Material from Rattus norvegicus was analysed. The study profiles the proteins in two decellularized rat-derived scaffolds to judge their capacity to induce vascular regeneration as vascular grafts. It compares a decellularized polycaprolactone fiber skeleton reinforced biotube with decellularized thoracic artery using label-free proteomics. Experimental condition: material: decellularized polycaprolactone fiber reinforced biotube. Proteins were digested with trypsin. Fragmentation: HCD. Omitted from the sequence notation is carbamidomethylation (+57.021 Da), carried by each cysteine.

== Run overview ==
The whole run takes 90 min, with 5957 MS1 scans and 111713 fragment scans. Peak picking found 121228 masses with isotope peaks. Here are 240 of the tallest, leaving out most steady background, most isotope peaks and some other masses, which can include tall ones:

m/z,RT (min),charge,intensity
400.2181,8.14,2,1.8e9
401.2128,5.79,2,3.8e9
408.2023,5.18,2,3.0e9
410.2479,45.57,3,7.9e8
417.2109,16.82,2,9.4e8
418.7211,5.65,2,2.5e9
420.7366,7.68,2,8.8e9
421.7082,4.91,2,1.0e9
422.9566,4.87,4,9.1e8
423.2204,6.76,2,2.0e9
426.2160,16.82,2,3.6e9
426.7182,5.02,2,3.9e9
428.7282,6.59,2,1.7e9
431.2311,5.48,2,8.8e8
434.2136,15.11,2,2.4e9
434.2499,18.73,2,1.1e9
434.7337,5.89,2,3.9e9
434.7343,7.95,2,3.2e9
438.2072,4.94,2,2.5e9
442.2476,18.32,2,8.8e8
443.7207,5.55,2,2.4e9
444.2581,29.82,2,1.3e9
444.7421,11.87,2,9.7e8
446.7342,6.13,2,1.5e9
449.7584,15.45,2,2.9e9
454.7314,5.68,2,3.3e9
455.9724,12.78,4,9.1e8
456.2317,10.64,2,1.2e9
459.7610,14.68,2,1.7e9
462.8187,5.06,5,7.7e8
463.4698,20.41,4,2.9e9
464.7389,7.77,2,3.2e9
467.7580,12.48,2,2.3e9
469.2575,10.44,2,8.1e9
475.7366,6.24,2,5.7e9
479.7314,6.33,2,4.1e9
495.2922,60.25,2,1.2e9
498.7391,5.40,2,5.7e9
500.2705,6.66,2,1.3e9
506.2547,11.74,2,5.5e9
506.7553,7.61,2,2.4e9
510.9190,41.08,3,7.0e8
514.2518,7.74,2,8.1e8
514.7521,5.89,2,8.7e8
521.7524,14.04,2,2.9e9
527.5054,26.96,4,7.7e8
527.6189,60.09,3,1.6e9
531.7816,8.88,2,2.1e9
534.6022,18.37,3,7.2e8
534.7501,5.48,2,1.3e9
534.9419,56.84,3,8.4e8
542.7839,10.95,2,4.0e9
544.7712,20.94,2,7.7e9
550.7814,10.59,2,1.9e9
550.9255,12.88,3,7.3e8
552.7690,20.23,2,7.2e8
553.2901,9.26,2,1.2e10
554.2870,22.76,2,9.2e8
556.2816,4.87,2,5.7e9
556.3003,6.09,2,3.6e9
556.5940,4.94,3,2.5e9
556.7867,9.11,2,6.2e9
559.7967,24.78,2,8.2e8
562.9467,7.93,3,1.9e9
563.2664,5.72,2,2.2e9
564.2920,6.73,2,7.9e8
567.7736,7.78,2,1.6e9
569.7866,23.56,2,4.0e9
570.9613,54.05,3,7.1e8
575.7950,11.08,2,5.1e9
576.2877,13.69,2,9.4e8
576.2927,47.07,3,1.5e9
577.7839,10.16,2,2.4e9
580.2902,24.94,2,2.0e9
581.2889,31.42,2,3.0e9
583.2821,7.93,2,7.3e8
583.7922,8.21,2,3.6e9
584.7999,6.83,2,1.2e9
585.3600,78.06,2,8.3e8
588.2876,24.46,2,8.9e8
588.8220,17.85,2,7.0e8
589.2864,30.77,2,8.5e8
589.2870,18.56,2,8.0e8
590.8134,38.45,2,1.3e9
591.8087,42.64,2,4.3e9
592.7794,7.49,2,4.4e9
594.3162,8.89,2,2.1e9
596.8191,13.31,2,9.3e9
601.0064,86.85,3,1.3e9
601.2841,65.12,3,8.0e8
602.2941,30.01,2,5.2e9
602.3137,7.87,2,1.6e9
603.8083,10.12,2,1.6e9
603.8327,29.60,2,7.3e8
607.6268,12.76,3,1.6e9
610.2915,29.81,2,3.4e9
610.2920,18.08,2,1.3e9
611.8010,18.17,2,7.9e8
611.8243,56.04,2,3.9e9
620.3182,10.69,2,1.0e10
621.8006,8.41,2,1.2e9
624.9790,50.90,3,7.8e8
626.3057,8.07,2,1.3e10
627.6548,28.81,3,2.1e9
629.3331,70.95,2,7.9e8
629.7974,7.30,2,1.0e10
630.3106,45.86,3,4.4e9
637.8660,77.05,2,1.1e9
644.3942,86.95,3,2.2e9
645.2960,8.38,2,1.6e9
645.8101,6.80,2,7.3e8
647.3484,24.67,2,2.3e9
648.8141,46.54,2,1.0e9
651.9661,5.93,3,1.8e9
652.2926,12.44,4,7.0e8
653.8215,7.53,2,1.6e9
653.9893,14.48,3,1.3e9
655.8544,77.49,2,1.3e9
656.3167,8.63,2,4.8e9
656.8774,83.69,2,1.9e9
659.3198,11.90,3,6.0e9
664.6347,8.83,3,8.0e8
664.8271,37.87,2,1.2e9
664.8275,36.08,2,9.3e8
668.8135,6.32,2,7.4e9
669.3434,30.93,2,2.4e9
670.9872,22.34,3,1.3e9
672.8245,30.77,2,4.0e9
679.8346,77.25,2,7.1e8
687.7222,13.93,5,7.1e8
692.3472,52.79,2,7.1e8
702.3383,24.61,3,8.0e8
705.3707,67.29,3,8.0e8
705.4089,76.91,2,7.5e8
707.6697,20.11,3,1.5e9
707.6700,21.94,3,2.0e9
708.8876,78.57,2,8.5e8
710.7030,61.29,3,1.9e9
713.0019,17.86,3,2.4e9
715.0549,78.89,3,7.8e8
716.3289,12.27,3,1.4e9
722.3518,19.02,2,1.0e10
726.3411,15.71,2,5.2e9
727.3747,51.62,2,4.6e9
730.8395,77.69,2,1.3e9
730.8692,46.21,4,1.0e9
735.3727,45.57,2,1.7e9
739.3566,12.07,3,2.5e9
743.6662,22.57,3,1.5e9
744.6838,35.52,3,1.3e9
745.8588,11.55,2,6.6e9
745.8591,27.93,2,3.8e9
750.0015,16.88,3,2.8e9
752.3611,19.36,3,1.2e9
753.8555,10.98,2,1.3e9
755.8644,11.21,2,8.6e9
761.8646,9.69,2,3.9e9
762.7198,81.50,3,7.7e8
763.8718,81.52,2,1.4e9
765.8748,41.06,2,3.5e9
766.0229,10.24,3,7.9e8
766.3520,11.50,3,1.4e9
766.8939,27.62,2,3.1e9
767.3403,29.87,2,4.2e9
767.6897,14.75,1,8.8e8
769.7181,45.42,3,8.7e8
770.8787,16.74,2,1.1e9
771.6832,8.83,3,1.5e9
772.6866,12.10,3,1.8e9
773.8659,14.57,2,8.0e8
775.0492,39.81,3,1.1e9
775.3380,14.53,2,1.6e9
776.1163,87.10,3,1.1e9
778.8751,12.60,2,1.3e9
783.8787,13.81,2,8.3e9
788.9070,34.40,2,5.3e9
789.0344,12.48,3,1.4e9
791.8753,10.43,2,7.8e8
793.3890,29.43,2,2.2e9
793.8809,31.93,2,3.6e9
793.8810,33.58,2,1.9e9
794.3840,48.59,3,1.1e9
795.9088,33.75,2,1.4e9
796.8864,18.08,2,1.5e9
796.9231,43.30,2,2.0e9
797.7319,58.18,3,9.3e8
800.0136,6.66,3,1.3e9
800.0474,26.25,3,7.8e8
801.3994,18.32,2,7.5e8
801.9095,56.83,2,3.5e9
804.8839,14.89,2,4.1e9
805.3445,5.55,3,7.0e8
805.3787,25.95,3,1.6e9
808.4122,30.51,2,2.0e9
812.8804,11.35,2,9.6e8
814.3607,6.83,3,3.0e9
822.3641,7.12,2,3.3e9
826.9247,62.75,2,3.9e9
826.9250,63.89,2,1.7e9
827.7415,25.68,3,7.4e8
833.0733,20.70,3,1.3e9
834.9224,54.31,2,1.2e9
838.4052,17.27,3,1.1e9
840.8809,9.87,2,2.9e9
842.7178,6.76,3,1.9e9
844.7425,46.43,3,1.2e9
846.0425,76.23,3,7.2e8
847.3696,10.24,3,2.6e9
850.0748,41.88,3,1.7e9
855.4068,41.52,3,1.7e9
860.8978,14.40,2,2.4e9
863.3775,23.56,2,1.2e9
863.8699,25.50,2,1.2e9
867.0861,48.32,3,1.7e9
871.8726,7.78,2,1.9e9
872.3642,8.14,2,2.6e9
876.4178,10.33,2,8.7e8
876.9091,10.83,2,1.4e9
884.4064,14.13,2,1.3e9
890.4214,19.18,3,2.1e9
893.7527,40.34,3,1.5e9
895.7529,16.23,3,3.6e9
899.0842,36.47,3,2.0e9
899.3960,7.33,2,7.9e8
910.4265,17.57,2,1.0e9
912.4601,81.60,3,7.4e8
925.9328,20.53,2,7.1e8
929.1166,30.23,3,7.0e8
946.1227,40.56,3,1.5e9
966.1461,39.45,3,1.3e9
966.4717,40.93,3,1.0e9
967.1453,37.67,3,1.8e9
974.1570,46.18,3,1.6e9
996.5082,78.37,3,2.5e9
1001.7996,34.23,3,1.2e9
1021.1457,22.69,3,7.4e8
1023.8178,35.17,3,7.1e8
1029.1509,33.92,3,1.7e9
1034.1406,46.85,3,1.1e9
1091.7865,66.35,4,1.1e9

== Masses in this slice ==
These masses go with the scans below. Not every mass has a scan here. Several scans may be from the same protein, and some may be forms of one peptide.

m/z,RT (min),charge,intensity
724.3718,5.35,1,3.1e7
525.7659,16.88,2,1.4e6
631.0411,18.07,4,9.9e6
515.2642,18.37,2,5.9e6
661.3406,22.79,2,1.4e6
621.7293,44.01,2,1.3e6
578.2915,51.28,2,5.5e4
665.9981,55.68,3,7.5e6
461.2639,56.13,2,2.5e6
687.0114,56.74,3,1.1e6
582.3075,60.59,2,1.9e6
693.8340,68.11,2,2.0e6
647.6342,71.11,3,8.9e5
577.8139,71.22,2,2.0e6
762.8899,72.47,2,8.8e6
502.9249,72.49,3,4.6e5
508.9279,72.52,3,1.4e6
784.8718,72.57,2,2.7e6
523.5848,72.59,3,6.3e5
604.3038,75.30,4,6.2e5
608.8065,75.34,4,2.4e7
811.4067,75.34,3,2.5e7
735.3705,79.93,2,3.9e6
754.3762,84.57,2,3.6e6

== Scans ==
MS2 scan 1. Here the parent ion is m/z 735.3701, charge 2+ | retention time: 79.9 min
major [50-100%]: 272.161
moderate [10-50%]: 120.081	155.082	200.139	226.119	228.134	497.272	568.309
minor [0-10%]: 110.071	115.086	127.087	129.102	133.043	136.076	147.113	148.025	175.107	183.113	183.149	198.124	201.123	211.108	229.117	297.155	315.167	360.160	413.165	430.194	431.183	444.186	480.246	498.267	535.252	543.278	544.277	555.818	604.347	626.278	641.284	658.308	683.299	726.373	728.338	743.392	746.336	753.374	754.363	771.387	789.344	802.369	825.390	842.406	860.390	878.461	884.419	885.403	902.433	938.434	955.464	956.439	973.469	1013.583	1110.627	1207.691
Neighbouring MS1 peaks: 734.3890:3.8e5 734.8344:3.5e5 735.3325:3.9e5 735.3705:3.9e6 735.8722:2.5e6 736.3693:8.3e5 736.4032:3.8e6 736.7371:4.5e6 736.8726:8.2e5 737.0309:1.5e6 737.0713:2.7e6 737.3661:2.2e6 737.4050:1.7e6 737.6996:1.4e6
Peptide call: NLSDIDLMAPQPGV
ID confidence: high, 99%
Source protein: RCG43475 (Tomm6, A6JII8)
Fragment matches:
* 272.161 = y3
* 226.119 = int. PQ
* 200.139 = a2
* 155.082 = int. PG
* 497.272 = y5
* 568.309 = y6
* 228.134 = b2
* 658.308 = b6
* 973.469 = b9
* 771.387 = b7
* 430.194 = b4
* 956.439 = b9-NH3
* 902.433 = b8
* 480.246 = y5-NH3
* 175.107 = y2
* 297.155 = b3-H2O
* 885.403 = b8-NH3
* 754.363 = b7-NH3
* 753.374 = b7-H2O
* 543.278 = b5
* 183.113 = int. LS-H2O
* 198.124 = int. PQ-CO
* 127.087 = int. PG-CO
* 360.160 = int. DLM
* 641.284 = b6-NH3
* 315.167 = b3
* 884.419 = b8-H2O
* 955.464 = b9-H2O
* 413.165 = b4-NH3
* 743.392 = a7
* 229.117 = int. DI
* 201.123 = int. LS
* 211.108 = b2-NH3

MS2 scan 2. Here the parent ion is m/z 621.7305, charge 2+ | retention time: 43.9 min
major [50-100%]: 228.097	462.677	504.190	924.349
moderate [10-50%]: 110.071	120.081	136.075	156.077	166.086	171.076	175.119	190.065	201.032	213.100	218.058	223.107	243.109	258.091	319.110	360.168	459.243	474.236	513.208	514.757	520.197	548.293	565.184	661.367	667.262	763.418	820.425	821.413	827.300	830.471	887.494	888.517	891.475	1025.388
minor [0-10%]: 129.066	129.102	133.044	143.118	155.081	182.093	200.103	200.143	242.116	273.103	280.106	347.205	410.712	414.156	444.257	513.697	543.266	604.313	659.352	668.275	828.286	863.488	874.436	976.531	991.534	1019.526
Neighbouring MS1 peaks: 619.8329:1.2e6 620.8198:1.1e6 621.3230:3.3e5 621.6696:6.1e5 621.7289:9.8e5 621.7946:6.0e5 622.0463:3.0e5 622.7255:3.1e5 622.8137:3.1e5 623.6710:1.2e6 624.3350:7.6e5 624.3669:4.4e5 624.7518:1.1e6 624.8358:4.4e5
Peptide call: GCTPCFCFGH
ID confidence: high, 99%
Source protein: Laminin subunit gamma-1 (Lamc1, F1MAA7)
Fragment matches:
* 924.349 = y7
* 462.677 = y7++
* 504.190 = y8-H2O++
* 667.262 = y5
* 218.058 = b2
* 520.197 = y4
* 827.300 = y6
* 120.081 = F immonium
* 156.077 = y1
* 213.100 = y2
* 513.208 = y8++
* 110.071 = H immonium
* 360.168 = y3
* 1025.388 = y8
* 190.065 = a2
* 258.091 = int. PC
* 319.110 = b3
* 133.044 = C(cam) immonium
* 414.156 = y6++

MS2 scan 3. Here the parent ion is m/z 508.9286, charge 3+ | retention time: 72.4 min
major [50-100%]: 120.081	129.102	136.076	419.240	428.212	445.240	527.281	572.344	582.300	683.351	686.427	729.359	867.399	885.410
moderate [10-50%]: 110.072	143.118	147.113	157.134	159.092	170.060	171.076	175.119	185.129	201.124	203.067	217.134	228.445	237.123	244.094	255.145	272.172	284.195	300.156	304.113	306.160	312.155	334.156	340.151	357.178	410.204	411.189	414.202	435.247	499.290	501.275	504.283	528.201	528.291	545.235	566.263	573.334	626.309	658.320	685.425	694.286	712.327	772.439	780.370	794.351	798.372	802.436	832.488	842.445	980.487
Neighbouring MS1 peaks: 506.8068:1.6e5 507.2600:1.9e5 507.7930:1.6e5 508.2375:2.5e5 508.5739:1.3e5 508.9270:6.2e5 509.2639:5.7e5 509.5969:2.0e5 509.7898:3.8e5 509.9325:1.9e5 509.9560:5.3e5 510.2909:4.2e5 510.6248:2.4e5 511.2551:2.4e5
Peptide call: QDIAVISDTYFPR
ID confidence: high, 99%
Source protein: Laminin subunit gamma-1 (Lamc1, F1MAA7)
Fragment matches:
* 582.300 = y4
* 885.410 = y7
* 419.240 = y3
* 683.351 = y5
* 428.212 = b4
* 867.399 = y7-H2O
* 136.076 = Y immonium
* 527.281 = b5
* 120.081 = F immonium
* 272.172 = y2
* 798.372 = y6
* 411.189 = b4-NH3
* 357.178 = b3
* 175.119 = y1
* 410.204 = b4-H2O
* 300.156 = int. DIA
* 244.094 = b2
* 201.124 = int. IS
* 255.145 = y2-NH3
* 185.129 = int. IA
* 340.151 = b3-NH3
* 157.134 = int. IA-CO
* 203.067 = int. SD
* 499.290 = a5
* 980.487 = y8-H2O
* 780.370 = y6-H2O
* 304.113 = int. SDT
* 284.195 = int. IAV

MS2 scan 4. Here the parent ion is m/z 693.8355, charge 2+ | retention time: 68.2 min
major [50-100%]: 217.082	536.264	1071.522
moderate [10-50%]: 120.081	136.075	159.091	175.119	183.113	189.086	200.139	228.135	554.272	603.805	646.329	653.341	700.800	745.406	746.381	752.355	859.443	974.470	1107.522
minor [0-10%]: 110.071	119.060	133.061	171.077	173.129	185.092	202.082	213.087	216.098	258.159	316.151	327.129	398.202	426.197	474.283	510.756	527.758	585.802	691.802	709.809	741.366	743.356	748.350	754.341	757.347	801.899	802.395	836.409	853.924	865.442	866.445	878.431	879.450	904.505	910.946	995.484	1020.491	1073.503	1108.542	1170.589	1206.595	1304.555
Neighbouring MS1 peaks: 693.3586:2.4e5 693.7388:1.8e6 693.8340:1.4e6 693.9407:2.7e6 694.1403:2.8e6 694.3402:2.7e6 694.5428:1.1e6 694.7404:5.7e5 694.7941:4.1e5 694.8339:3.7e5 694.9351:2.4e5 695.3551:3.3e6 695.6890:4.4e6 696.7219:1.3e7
Peptide call: SEVPDNVGDWLR
ID confidence: high, 99%
Source protein: RCG43475 (Tomm6, A6JII8)
Fragment matches:
* 1071.522 = y9
* 217.082 = b2
* 536.264 = y9++
* 646.329 = y5
* 189.086 = a2
* 859.443 = y7
* 159.091 = W immonium
* 974.470 = y8
* 745.406 = y6
* 175.119 = y1
* 327.129 = int. PDN
* 585.802 = y10++
* 316.151 = b3
* 474.283 = y3
* 426.197 = int. VPDN
* 213.087 = int. PD
* 1170.589 = y10
* 185.092 = int. PD-CO

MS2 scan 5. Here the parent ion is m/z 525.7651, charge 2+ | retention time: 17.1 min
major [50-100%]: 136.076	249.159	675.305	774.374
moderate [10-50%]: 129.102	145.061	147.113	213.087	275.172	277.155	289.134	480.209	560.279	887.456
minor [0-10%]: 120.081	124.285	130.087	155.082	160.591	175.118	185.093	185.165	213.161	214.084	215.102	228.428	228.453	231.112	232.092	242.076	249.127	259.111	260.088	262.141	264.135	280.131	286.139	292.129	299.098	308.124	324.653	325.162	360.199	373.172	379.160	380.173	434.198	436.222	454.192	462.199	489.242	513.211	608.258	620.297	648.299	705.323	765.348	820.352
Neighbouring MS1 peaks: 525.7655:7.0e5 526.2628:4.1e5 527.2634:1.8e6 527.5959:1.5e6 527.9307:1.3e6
Peptide call: YLVDAEQGR
ID confidence: high, 99%
Source protein: ER membrane protein complex subunit 1 (Emc1, A0A8I5ZYA8)
Fragment matches:
* 774.374 = y7
* 249.159 = a2
* 136.076 = Y immonium
* 675.305 = y6
* 277.155 = b2
* 560.279 = y5
* 887.456 = y8
* 489.242 = y4
* 360.199 = y3
* 185.165 = int. LV-CO
* 215.102 = int. VD
* 175.118 = y1
* 213.161 = int. LV
* 286.139 = int. VDA

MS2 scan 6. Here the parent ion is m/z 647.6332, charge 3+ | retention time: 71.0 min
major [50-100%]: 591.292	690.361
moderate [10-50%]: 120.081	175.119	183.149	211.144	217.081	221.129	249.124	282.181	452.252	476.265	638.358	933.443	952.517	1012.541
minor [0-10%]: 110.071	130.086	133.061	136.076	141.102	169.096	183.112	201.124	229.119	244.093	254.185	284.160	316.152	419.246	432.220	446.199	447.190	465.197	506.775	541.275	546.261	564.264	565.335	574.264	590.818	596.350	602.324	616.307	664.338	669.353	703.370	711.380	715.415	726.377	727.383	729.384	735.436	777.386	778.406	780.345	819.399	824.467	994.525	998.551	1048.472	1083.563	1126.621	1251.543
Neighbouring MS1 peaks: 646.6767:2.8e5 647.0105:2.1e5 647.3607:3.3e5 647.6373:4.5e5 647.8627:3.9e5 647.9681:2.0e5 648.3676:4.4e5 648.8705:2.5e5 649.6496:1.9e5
Peptide call: TFSEVTDLDNEVN(+0.98)GMLR
ID confidence: high, 99%
Source protein: Laminin subunit gamma-1 (Lamc1, F1MAA7)
Fragment matches:
* 591.292 = y5
* 690.361 = y6
* 221.129 = a2
* 476.265 = y4
* 120.081 = F immonium
* 249.124 = b2
* 175.119 = y1
* 217.081 = int. SE
* 933.443 = y8
* 465.197 = b4
* 201.124 = int. VT
* 819.399 = y7
* 546.261 = b5-H2O
* 780.345 = b7
* 447.190 = b4-H2O
* 1048.472 = y9
* 229.119 = int. EV
* 564.264 = b5
* 316.152 = int. SEV
* 574.264 = y5-NH3
* 183.112 = int. VT-H2O
* 1251.543 = b11
* 244.093 = int. NE
* 419.246 = y3

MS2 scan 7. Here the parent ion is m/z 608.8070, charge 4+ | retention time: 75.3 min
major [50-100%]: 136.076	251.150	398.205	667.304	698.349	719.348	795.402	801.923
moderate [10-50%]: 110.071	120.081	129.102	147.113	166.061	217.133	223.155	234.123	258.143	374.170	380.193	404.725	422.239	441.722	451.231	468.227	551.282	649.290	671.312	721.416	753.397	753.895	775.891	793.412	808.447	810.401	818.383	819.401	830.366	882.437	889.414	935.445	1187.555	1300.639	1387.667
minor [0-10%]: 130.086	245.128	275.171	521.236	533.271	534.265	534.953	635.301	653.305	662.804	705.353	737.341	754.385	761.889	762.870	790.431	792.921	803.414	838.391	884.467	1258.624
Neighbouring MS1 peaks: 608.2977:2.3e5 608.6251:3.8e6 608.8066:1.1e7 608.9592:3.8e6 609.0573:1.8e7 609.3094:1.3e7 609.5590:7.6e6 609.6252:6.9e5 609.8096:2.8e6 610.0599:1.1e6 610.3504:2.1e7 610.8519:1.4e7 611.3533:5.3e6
Peptide call: LHEATDYPWRPALSPFEFQK
ID confidence: high, 99%
Source protein: Laminin subunit gamma-1 (Lamc1, F1MAA7)
Fragment matches:
* 136.076 = Y immonium
* 398.205 = y6++
* 795.402 = y6
* 667.304 = b6
* 251.150 = b2
* 719.348 = b12++
* 801.923 = y13++
* 698.349 = y5
* 120.081 = F immonium
* 775.891 = b13++
* 819.401 = b14++
* 551.282 = y4
* 380.193 = b3
* 830.366 = b7
* 422.239 = y3
* 810.401 = b14-H2O++
* 129.102 = y1-H2O
* 147.113 = y1
* 753.895 = y12++ iso1
* 649.290 = b6-H2O
* 753.397 = y12++
* 110.071 = H immonium
* 217.133 = int. PF-CO
* 882.437 = y7
* 451.231 = b4
* 223.155 = a2
* 721.416 = int. PWRPAL
* 374.170 = int. PFE
* 441.722 = y7++
* 258.143 = y2-NH3
* 793.412 = y13-NH3++
* 792.921 = y13-H2O++
* 130.086 = y1-NH3
* 635.301 = b10++
* 245.128 = int. PF
* 275.171 = y2
* 534.953 = y13+++
* 534.265 = b5-H2O
* 521.236 = int. PFEF
* 533.271 = y4-H2O
Probably mixed in: DGHFTLFAPTNEAFEK, 3+, precursor 608.62. Ions: b6 671.312, y6 737.341, b7 818.383, y7 838.391, b8 889.414, y8 935.445

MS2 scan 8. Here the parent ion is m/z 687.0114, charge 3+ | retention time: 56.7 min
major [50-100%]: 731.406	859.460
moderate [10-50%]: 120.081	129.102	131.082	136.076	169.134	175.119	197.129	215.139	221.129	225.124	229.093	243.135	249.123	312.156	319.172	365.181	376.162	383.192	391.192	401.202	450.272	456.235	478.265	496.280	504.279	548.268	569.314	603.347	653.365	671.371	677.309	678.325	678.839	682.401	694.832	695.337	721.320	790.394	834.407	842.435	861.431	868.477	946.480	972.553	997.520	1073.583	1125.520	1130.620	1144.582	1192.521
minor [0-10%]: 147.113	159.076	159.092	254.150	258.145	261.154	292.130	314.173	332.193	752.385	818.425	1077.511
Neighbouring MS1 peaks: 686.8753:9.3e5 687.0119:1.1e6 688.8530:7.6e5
Peptide call: ASVAQLTPVDSEALESEANK
ID confidence: high, 99%
Source protein: Laminin subunit gamma-1 (Lamc1, F1MAA7)
Fragment matches:
* 677.309 = y6
* 790.394 = y7
* 861.431 = y8
* 548.268 = y5
* 312.156 = int. PVD
* 653.365 = b7-H2O
* 129.102 = y1-H2O
* 671.371 = b7
* 1192.521 = y11
* 131.082 = y2++
* 695.337 = y13++ iso1
* 401.202 = int. SEAL
* 694.832 = y13++
* 258.145 = b3
* 147.113 = y1
* 332.193 = y3
* 261.154 = y2
* 314.173 = int. EAL
* 1077.511 = y10
* 159.076 = b2

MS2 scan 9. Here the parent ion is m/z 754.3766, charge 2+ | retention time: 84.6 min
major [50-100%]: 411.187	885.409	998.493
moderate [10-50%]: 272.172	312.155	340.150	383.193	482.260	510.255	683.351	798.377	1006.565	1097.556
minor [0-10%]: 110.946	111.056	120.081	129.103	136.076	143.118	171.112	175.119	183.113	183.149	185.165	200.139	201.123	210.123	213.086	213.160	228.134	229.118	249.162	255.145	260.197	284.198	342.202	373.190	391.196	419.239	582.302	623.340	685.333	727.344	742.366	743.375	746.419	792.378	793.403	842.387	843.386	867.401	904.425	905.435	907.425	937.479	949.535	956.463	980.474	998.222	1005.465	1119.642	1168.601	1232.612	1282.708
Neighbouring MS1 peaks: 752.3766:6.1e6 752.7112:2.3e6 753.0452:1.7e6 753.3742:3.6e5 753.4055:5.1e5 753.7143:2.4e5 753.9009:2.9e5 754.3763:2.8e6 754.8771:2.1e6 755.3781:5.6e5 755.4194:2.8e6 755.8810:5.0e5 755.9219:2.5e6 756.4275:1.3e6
Compared with scan 3, the neutral mass is about 17.03 Da lighter. The peaks in common include scan 3's y1, y2, y3, y4, y5, y6 and y7. Shifted by that mass: that scan's b3 to 340.150, b4 to 411.187, b5 to 510.255.
Peptide call: (-17.03)-QDIAVISDTYFPR
ID confidence: high, 99%
Source protein: Laminin subunit gamma-1 (Lamc1, F1MAA7)
Fragment matches:
* 998.493 = y8
* 411.187 = b4
* 885.409 = y7
* 340.150 = b3
* 510.255 = b5
* 683.351 = y5
* 1097.556 = y9
* 272.172 = y2
* 312.155 = a3
* 482.260 = a5
* 798.377 = y6
* 383.193 = a4
* 136.076 = Y immonium
* 419.239 = y3
* 623.340 = b6
* 120.081 = F immonium
* 143.118 = int. AV-CO
* 201.123 = int. IS
* 255.145 = y2-NH3
* 175.119 = y1
* 980.474 = y8-H2O
* 1168.601 = y10
* 185.165 = int. VI-CO
* 183.113 = int. IS-H2O
* 867.401 = y7-H2O
* 582.302 = y4
* 229.118 = int. DI
* 213.160 = int. VI
* 171.112 = int. AV
* 284.198 = int. IAV

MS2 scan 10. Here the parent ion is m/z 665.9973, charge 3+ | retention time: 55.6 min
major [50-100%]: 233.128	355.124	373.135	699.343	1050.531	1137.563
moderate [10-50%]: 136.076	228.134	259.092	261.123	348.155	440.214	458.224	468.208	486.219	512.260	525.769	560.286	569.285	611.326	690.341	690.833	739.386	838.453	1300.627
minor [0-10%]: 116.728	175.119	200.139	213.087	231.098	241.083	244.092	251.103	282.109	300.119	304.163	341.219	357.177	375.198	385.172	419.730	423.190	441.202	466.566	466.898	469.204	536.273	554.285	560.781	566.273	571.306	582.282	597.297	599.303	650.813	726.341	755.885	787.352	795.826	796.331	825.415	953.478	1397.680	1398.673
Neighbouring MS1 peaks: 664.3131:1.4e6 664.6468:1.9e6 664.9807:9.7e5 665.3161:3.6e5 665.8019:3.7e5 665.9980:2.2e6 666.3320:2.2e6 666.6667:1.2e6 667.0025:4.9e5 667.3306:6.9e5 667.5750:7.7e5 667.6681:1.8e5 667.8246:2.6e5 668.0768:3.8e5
Peptide call: EENLIPYSPDVQVHAER
ID confidence: high, 99%
Source protein: ER membrane protein complex subunit 1 (Emc1, A0A8I5ZYA8)
Fragment matches:
* 699.343 = y12++
* 1050.531 = y9
* 1137.563 = y10
* 373.135 = b3
* 355.124 = b3-H2O
* 233.128 = int. PY-CO
* 569.285 = y10++
* 348.155 = int. PYS
* 486.219 = b4
* 261.123 = int. PY
* 525.769 = y9++
* 440.214 = int. PDVQ
* 468.208 = b4-H2O
* 739.386 = y6
* 838.453 = y7
* 458.224 = a4
* 512.260 = y4
* 1300.627 = y11
* 228.134 = int. NL
* 560.286 = y10-H2O++
* 611.326 = y5
* 136.076 = Y immonium
* 690.833 = y12-NH3++
* 690.341 = y12-H2O++
* 259.092 = b2
* 241.083 = b2-H2O
* 200.139 = int. NL-CO
* 650.813 = y11++
* 755.885 = y13++
* 375.198 = y3
* 953.478 = y8
* 599.303 = b5
* 175.119 = y1
* 1398.673 = y12 iso1
* 1397.680 = y12
* 213.087 = int. PD
* 231.098 = a2
* 357.177 = int. ENL
* 251.103 = int. YS
* 571.306 = a5
* 419.730 = y7++
* 341.219 = int. NLI
* 244.092 = int. EN
* 300.119 = int. SPD
* 304.163 = y2
* 582.282 = b5-NH3
* 282.109 = int. SPD-H2O

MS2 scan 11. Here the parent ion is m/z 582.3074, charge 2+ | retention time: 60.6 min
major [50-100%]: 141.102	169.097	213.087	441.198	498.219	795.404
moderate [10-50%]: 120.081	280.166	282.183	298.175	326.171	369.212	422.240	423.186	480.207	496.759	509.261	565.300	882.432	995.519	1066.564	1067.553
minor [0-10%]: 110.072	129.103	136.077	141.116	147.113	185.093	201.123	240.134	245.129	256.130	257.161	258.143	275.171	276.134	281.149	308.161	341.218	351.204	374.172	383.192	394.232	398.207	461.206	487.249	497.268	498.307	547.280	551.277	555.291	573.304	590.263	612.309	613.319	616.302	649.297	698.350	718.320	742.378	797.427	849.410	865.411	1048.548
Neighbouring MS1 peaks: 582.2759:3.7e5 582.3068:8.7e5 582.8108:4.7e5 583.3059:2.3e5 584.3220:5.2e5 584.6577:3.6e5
Compared with scan 7, this peptide measures about 1268.60 Da lighter. Recurring here: that scan's y1, y2, y3, y4, y5, y6, y6++ and y7.
Peptide call: PALSPFEFQK
ID confidence: high, 99%
Source protein: Laminin subunit gamma-1 (Lamc1, F1MAA7)
Fragment matches:
* 169.097 = b2
* 795.404 = y6
* 141.102 = a2
* 995.519 = y8
* 882.432 = y7
* 1066.564 = y9
* 298.175 = int. LSP
* 282.183 = b3
* 280.166 = int. LSP-H2O
* 422.240 = y3
* 120.081 = F immonium
* 369.212 = b4
* 185.093 = int. SP
* 147.113 = y1
* 129.103 = y1-H2O
* 351.204 = b4-H2O
* 374.172 = int. PFE
* 649.297 = int. PFEFQ
* 275.171 = y2
* 201.123 = int. LS
* 398.207 = y6++
* 551.277 = y4
* 461.206 = int. SPFE
* 698.350 = y5
* 258.143 = y2-NH3
* 742.378 = b7
* 276.134 = int. FQ
* 245.129 = int. PF
* 865.411 = y7-NH3
* 1048.548 = y9-H2O
* 341.218 = a4
* 573.304 = p-H2O++
* 257.161 = y2-H2O

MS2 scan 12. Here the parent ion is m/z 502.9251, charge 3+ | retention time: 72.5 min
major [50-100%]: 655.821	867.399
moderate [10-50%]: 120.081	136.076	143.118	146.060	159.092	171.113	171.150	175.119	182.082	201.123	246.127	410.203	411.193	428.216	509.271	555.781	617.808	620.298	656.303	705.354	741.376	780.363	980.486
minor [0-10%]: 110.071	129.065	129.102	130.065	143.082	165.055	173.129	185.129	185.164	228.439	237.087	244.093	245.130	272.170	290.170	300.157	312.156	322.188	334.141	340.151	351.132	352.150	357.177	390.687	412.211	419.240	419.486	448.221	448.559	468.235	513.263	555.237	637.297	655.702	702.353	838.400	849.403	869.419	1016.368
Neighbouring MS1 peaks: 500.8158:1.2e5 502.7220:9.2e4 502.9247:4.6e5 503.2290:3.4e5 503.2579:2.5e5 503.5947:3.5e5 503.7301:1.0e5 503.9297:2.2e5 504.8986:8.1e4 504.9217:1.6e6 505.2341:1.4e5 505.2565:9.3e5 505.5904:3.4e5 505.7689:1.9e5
Relative to scan 3, the neutral mass is about 18.01 Da lighter. Shared peaks include that scan's b2, b3, b4, y1, y2 and y3. Moved by the same mass: that scan's y6 to 780.363, y7 to 867.399.
Peptide call: QDIAVISDT(-18.01)YFPR
ID confidence: low, 55%
Competing matches: QDIAVISD(-18.01)TYFPR, very low, 30%
Source protein: Laminin subunit gamma-1 (Lamc1, F1MAA7)
Fragment matches under the best match:
* 867.399 = y7
* 136.076 = Y immonium
* 780.363 = y6
* 509.271 = b5-H2O
* 120.081 = F immonium
* 980.486 = y8
* 410.203 = b4-H2O
* 175.119 = y1
* 428.216 = b4
* 419.240 = y3
* 272.170 = y2
* 390.687 = y6++
* 340.151 = b3-NH3
* 357.177 = b3
* 244.093 = b2
* 300.157 = int. DIA

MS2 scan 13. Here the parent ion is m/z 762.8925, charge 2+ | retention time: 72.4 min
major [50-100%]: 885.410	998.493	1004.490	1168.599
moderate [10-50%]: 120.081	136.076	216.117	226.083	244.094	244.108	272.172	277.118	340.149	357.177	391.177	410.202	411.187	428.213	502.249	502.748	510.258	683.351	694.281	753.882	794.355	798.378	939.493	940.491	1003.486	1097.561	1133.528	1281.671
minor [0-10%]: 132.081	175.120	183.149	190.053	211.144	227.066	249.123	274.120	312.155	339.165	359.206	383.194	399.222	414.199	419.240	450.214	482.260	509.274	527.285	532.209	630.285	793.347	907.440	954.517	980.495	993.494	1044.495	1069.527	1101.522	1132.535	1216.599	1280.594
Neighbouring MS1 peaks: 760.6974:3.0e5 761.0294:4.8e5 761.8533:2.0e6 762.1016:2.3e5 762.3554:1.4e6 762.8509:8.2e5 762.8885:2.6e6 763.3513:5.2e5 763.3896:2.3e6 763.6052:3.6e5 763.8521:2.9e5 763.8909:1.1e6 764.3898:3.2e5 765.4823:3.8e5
The same neutral mass as scan 3, in a different charge state and at about the same time. The peaks in common include that scan's b4, b5, y1, y2, y3, y5, y6 and y7.
Peptide call: QDIAVISDTYFPR
ID confidence: fairly high, 90%
Source protein: Laminin subunit gamma-1 (Lamc1, F1MAA7)
Fragment matches:
* 998.493 = y8
* 885.410 = y7
* 1168.599 = y10
* 1097.561 = y9
* 411.187 = b4-NH3
* 244.094 = b2
* 120.081 = F immonium
* 753.882 = p-H2O++
* 683.351 = y5
* 357.177 = b3
* 428.213 = b4
* 340.149 = b3-NH3
* 391.177 = y6-NH3++
* 410.202 = b4-H2O
* 798.378 = y6
* 226.083 = b2-H2O
* 136.076 = Y immonium
* 272.172 = y2
* 510.258 = b5-NH3
* 527.285 = b5
* 339.165 = b3-H2O
* 509.274 = b5-H2O
* 175.120 = y1
* 399.222 = int. DIAV
* 419.240 = y3
* 227.066 = b2-NH3
Probably mixed in: GWFEPLVEDM(+15.99)QR, 2+, precursor 761.86. Ions: b2 244.108, y3 450.214, y5 694.281, y6 793.347, y8 1003.486, y9 1132.535

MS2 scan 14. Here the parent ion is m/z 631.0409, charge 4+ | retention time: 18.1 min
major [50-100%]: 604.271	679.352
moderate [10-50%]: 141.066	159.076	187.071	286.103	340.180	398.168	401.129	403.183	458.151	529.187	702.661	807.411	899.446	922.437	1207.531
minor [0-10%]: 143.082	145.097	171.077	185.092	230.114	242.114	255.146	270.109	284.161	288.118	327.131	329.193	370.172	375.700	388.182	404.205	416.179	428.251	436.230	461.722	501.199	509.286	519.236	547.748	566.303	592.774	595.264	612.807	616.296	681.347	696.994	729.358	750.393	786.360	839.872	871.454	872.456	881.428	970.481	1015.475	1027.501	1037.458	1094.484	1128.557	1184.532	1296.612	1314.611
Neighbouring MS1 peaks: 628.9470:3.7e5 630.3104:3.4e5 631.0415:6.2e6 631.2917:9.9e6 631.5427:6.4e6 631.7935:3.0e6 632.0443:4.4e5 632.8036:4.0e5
Peptide call: none found

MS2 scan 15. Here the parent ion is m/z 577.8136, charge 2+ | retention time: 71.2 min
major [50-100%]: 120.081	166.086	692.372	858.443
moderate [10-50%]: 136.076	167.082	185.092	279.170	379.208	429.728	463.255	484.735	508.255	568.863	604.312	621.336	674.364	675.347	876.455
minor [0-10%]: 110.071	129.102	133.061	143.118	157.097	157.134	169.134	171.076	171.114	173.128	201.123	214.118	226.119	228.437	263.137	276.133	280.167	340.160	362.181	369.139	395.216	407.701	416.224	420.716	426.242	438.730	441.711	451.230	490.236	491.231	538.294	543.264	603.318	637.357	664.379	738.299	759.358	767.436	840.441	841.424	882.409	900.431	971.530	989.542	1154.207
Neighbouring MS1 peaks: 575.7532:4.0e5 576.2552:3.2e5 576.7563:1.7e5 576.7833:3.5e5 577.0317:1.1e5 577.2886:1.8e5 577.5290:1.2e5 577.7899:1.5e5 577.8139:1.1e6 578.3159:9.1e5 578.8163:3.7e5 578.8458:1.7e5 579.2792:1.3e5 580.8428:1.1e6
Peptide call: QLHELAPSIF
ID confidence: high, 99%
Source protein: ER membrane protein complex subunit 1 (Emc1, A0A8I5ZYA8)
Fragment matches:
* 692.372 = b6
* 166.086 = y1
* 120.081 = F immonium
* 858.443 = b8-H2O
* 621.336 = b5
* 876.455 = b8
* 675.347 = b6-NH3
* 674.364 = b6-H2O
* 279.170 = y2
* 604.312 = b5-NH3
* 508.255 = b4
* 429.728 = b8-H2O++
* 463.255 = y4
* 185.092 = int. PS
* 167.082 = int. PS-H2O
* 379.208 = b3
* 201.123 = int. SI
* 110.071 = H immonium
* 438.730 = b8++
* 971.530 = b9-H2O
* 451.230 = int. HELA
* 989.542 = b9
* 173.128 = int. SI-CO
* 395.216 = b7++
* 664.379 = a6
* 490.236 = b4-H2O
* 157.097 = int. PS-CO
* 362.181 = b3-NH3

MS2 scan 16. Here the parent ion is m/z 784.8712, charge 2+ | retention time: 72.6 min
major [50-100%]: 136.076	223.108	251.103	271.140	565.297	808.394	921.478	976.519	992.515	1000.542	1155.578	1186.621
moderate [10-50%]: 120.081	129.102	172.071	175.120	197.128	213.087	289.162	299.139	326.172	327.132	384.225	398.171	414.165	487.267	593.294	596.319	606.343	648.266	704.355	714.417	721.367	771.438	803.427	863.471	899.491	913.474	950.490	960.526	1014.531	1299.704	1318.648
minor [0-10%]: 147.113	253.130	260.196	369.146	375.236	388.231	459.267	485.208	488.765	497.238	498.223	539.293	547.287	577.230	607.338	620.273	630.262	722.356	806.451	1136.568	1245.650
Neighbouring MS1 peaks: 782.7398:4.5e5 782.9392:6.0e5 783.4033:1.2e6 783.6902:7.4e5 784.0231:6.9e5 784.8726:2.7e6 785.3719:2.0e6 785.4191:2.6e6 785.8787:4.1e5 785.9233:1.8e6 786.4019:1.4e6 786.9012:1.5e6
Peptide call: SYYYAISDFAVGGR
ID confidence: high, 99%
Source protein: Laminin subunit gamma-1 (Lamc1, F1MAA7)
Fragment matches:
* 808.394 = y8
* 136.076 = Y immonium
* 992.515 = y10
* 921.478 = y9
* 223.108 = a2
* 1155.578 = y11
* 251.103 = b2
* 414.165 = b3
* 721.367 = y7
* 299.139 = int. YY-CO
* 1318.648 = y12
* 327.132 = int. YY
* 120.081 = F immonium
* 289.162 = y3
* 398.171 = int. YYA
* 175.120 = y1
* 648.266 = b5
* 630.262 = b5-H2O
* 459.267 = y5
* 620.273 = a5
* 577.230 = b4
* 388.231 = y4

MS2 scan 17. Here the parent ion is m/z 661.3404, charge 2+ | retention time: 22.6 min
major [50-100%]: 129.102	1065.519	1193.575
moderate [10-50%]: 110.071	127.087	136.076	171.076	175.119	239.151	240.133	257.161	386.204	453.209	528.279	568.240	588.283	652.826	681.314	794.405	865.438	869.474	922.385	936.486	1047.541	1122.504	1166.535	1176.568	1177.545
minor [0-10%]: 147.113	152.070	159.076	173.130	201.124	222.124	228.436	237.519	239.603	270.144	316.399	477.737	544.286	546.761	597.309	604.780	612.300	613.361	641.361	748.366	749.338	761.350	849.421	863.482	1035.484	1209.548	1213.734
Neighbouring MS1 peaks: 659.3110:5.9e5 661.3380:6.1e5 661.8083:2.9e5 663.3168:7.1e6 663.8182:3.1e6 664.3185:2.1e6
Peptide call: KQEAAILDYDR
ID confidence: high, 99%
Source protein: Laminin subunit gamma-1 (Lamc1, F1MAA7)
Fragment matches:
* 1065.519 = y9
* 1193.575 = y10
* 936.486 = y8
* 865.438 = y7
* 681.314 = y5
* 453.209 = y3
* 652.826 = p-NH3++
* 175.119 = y1
* 240.133 = b2-NH3
* 794.405 = y6
* 136.076 = Y immonium
* 239.151 = b2-H2O
* 588.283 = y10-H2O++
* 869.474 = b8
* 386.204 = b3
* 528.279 = b5
* 568.240 = y4
* 257.161 = b2
* 641.361 = b6

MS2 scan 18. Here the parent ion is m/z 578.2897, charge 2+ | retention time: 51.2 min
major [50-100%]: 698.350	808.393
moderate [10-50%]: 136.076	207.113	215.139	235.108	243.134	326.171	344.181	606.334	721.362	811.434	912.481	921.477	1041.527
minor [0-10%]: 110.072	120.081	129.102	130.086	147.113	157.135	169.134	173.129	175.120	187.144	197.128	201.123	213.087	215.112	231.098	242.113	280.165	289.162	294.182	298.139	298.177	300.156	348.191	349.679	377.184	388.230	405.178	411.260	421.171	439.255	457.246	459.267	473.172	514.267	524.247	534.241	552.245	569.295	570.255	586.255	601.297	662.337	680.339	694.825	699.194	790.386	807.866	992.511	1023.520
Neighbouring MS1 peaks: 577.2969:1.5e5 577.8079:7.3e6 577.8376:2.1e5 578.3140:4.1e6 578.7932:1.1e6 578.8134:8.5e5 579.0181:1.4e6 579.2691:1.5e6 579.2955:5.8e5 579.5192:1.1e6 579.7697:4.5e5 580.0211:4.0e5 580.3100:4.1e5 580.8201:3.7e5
Against scan 16, the neutral mass is about 413.16 Da lighter. Recurring here: that scan's y1, y3, y4, y5, y7, y8, y9 and y10. Shifted by that mass: scan 16's b5 to 235.108 (b2 here).
Peptide call: YAISDFAVGGR
ID confidence: fairly high, 90%
Source protein: Laminin subunit gamma-1 (Lamc1, F1MAA7)
Fragment matches:
* 808.393 = y8
* 235.108 = b2
* 921.477 = y9
* 136.076 = Y immonium
* 207.113 = a2
* 721.362 = y7
* 606.334 = y6
* 992.511 = y10
* 459.267 = y5
* 289.162 = y3
* 388.230 = y4
* 215.112 = y2-NH3
* 120.081 = F immonium
* 421.171 = int. SDFA
* 348.191 = b3
* 790.386 = y8-H2O
* 175.120 = y1

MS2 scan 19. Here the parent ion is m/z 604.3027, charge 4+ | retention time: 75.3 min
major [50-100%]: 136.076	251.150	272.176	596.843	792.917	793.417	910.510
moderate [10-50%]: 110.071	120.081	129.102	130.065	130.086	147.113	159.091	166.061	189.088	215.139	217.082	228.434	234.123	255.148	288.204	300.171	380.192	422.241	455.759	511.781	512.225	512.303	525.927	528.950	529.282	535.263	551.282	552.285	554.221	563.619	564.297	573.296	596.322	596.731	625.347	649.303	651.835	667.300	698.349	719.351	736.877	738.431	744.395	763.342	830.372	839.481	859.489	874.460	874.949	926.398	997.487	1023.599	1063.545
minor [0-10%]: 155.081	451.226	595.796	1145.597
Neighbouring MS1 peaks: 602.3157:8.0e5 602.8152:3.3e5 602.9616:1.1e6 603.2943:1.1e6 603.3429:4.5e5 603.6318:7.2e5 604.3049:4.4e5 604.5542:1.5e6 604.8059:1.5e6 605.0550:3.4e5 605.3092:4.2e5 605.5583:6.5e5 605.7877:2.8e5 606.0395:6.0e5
Against scan 7, this peptide measures about 18.02 Da lighter. The peaks in common include scan 7's b4, b6, b7, b12++, y1, y3, y4 and y5. Moved by the same mass, divided by the ion's charge: scan 7's y12++ to 744.395, y13++ to 792.917, y13+++ to 528.950.
Peptide call: LHEATDYPWRPALS(-18.01)PFEFQK
ID confidence: fairly high, 85%
Source protein: Laminin subunit gamma-1 (Lamc1, F1MAA7)
Fragment matches:
* 136.076 = Y immonium
* 793.417 = y13++ iso1
* 792.917 = y13++
* 251.150 = b2
* 120.081 = F immonium
* 667.300 = b6
* 129.102 = y1-H2O
* 147.113 = y1
* 159.091 = W immonium
* 110.071 = H immonium
* 698.349 = y5
* 529.282 = y13+++ iso1
* 130.086 = y1-NH3
* 744.395 = y12++
* 564.297 = y10-H2O++
* 528.950 = y13+++
* 719.351 = b12++
* 422.241 = y3
* 649.303 = b6-H2O
* 573.296 = y10++
* 217.082 = int. TD
* 380.192 = b3
* 189.088 = int. TD-CO
* 830.372 = b7
* 874.460 = y14++
* 552.285 = b5
* 551.282 = y4
* 1145.597 = y10
* 451.226 = b4

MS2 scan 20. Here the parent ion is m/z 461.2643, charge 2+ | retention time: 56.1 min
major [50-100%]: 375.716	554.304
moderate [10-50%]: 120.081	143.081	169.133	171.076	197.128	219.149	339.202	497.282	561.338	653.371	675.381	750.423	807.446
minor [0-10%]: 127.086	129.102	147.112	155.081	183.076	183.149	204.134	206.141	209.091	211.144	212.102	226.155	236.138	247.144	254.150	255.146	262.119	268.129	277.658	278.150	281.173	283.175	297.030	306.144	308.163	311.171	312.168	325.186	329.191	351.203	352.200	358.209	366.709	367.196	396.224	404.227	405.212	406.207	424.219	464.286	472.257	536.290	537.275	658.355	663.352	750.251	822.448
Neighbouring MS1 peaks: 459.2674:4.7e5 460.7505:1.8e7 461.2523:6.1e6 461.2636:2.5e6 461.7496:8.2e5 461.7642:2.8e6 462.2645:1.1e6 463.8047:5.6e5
Peptide call: VFNPIFGK
ID confidence: high, 98%
Source protein: ER membrane protein complex subunit 1 (Emc1, A0A8I5ZYA8)
Fragment matches:
* 120.081 = F immonium
* 219.149 = a2
* 561.338 = y5
* 675.381 = y6
* 351.203 = y3
* 247.144 = b2
* 822.448 = y7
* 325.186 = int. NPI
* 464.286 = y4
* 472.257 = int. FNPI
* 204.134 = y2
* 281.173 = y5++
* 658.355 = y6-NH3
* 358.209 = int. PIF
* 147.112 = y1
* 129.102 = y1-H2O

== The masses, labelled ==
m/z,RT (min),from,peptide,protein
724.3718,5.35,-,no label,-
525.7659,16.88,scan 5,YLVDAEQGR,Emc1
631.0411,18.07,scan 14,no label,-
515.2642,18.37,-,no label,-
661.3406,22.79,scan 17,KQEAAILDYDR,Lamc1
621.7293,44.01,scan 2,GCTPCFCFGH,Lamc1
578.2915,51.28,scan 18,YAISDFAVGGR,Lamc1
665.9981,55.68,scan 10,EENLIPYSPDVQVHAER,Emc1
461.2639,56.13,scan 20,VFNPIFGK,Emc1
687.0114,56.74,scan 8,ASVAQLTPVDSEALESEANK,Lamc1
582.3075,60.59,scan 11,PALSPFEFQK,Lamc1
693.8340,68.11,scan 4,SEVPDNVGDWLR,Tomm6
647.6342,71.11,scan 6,TFSEVTDLDNEVN(+0.98)GMLR,Lamc1
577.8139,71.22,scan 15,QLHELAPSIF,Emc1
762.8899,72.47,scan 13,QDIAVISDTYFPR,Lamc1
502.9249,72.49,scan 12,QDIAVISDT(-18.01)YFPR (site uncertain),Lamc1
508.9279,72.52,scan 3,QDIAVISDTYFPR,Lamc1
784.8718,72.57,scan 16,SYYYAISDFAVGGR,Lamc1
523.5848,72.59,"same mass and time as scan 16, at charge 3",SYYYAISDFAVGGR,Lamc1
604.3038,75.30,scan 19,LHEATDYPWRPALS(-18.01)PFEFQK,Lamc1
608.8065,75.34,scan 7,LHEATDYPWRPALSPFEFQK,Lamc1
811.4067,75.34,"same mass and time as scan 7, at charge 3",LHEATDYPWRPALSPFEFQK,Lamc1
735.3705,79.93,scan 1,NLSDIDLMAPQPGV,Tomm6
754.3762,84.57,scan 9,(-17.03)-QDIAVISDTYFPR,Lamc1

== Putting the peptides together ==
- Scans 1 and 4: 2 peptides of RCG43475 (Tomm6, A6JII8). These scans cover residues 18-29 and 61-74 of its 74 residues.
- Scans 2, 3, 6, 7, 8, 9, 11, 12, 13, 16, 17, 18 and 19: 9 peptides of Laminin subunit gamma-1 (Lamc1, F1MAA7). These scans cover residues 270-283, 489-498, 543-555, 625-644, 1267-1286, 1448-1464 and 1565-1575 of its 1607 residues.
- Scans 5, 10, 15 and 20: 4 peptides of ER membrane protein complex subunit 1 (Emc1, A0A8I5ZYA8). These scans cover residues 606-613, 664-673, 675-683 and 895-911 of its 996 residues.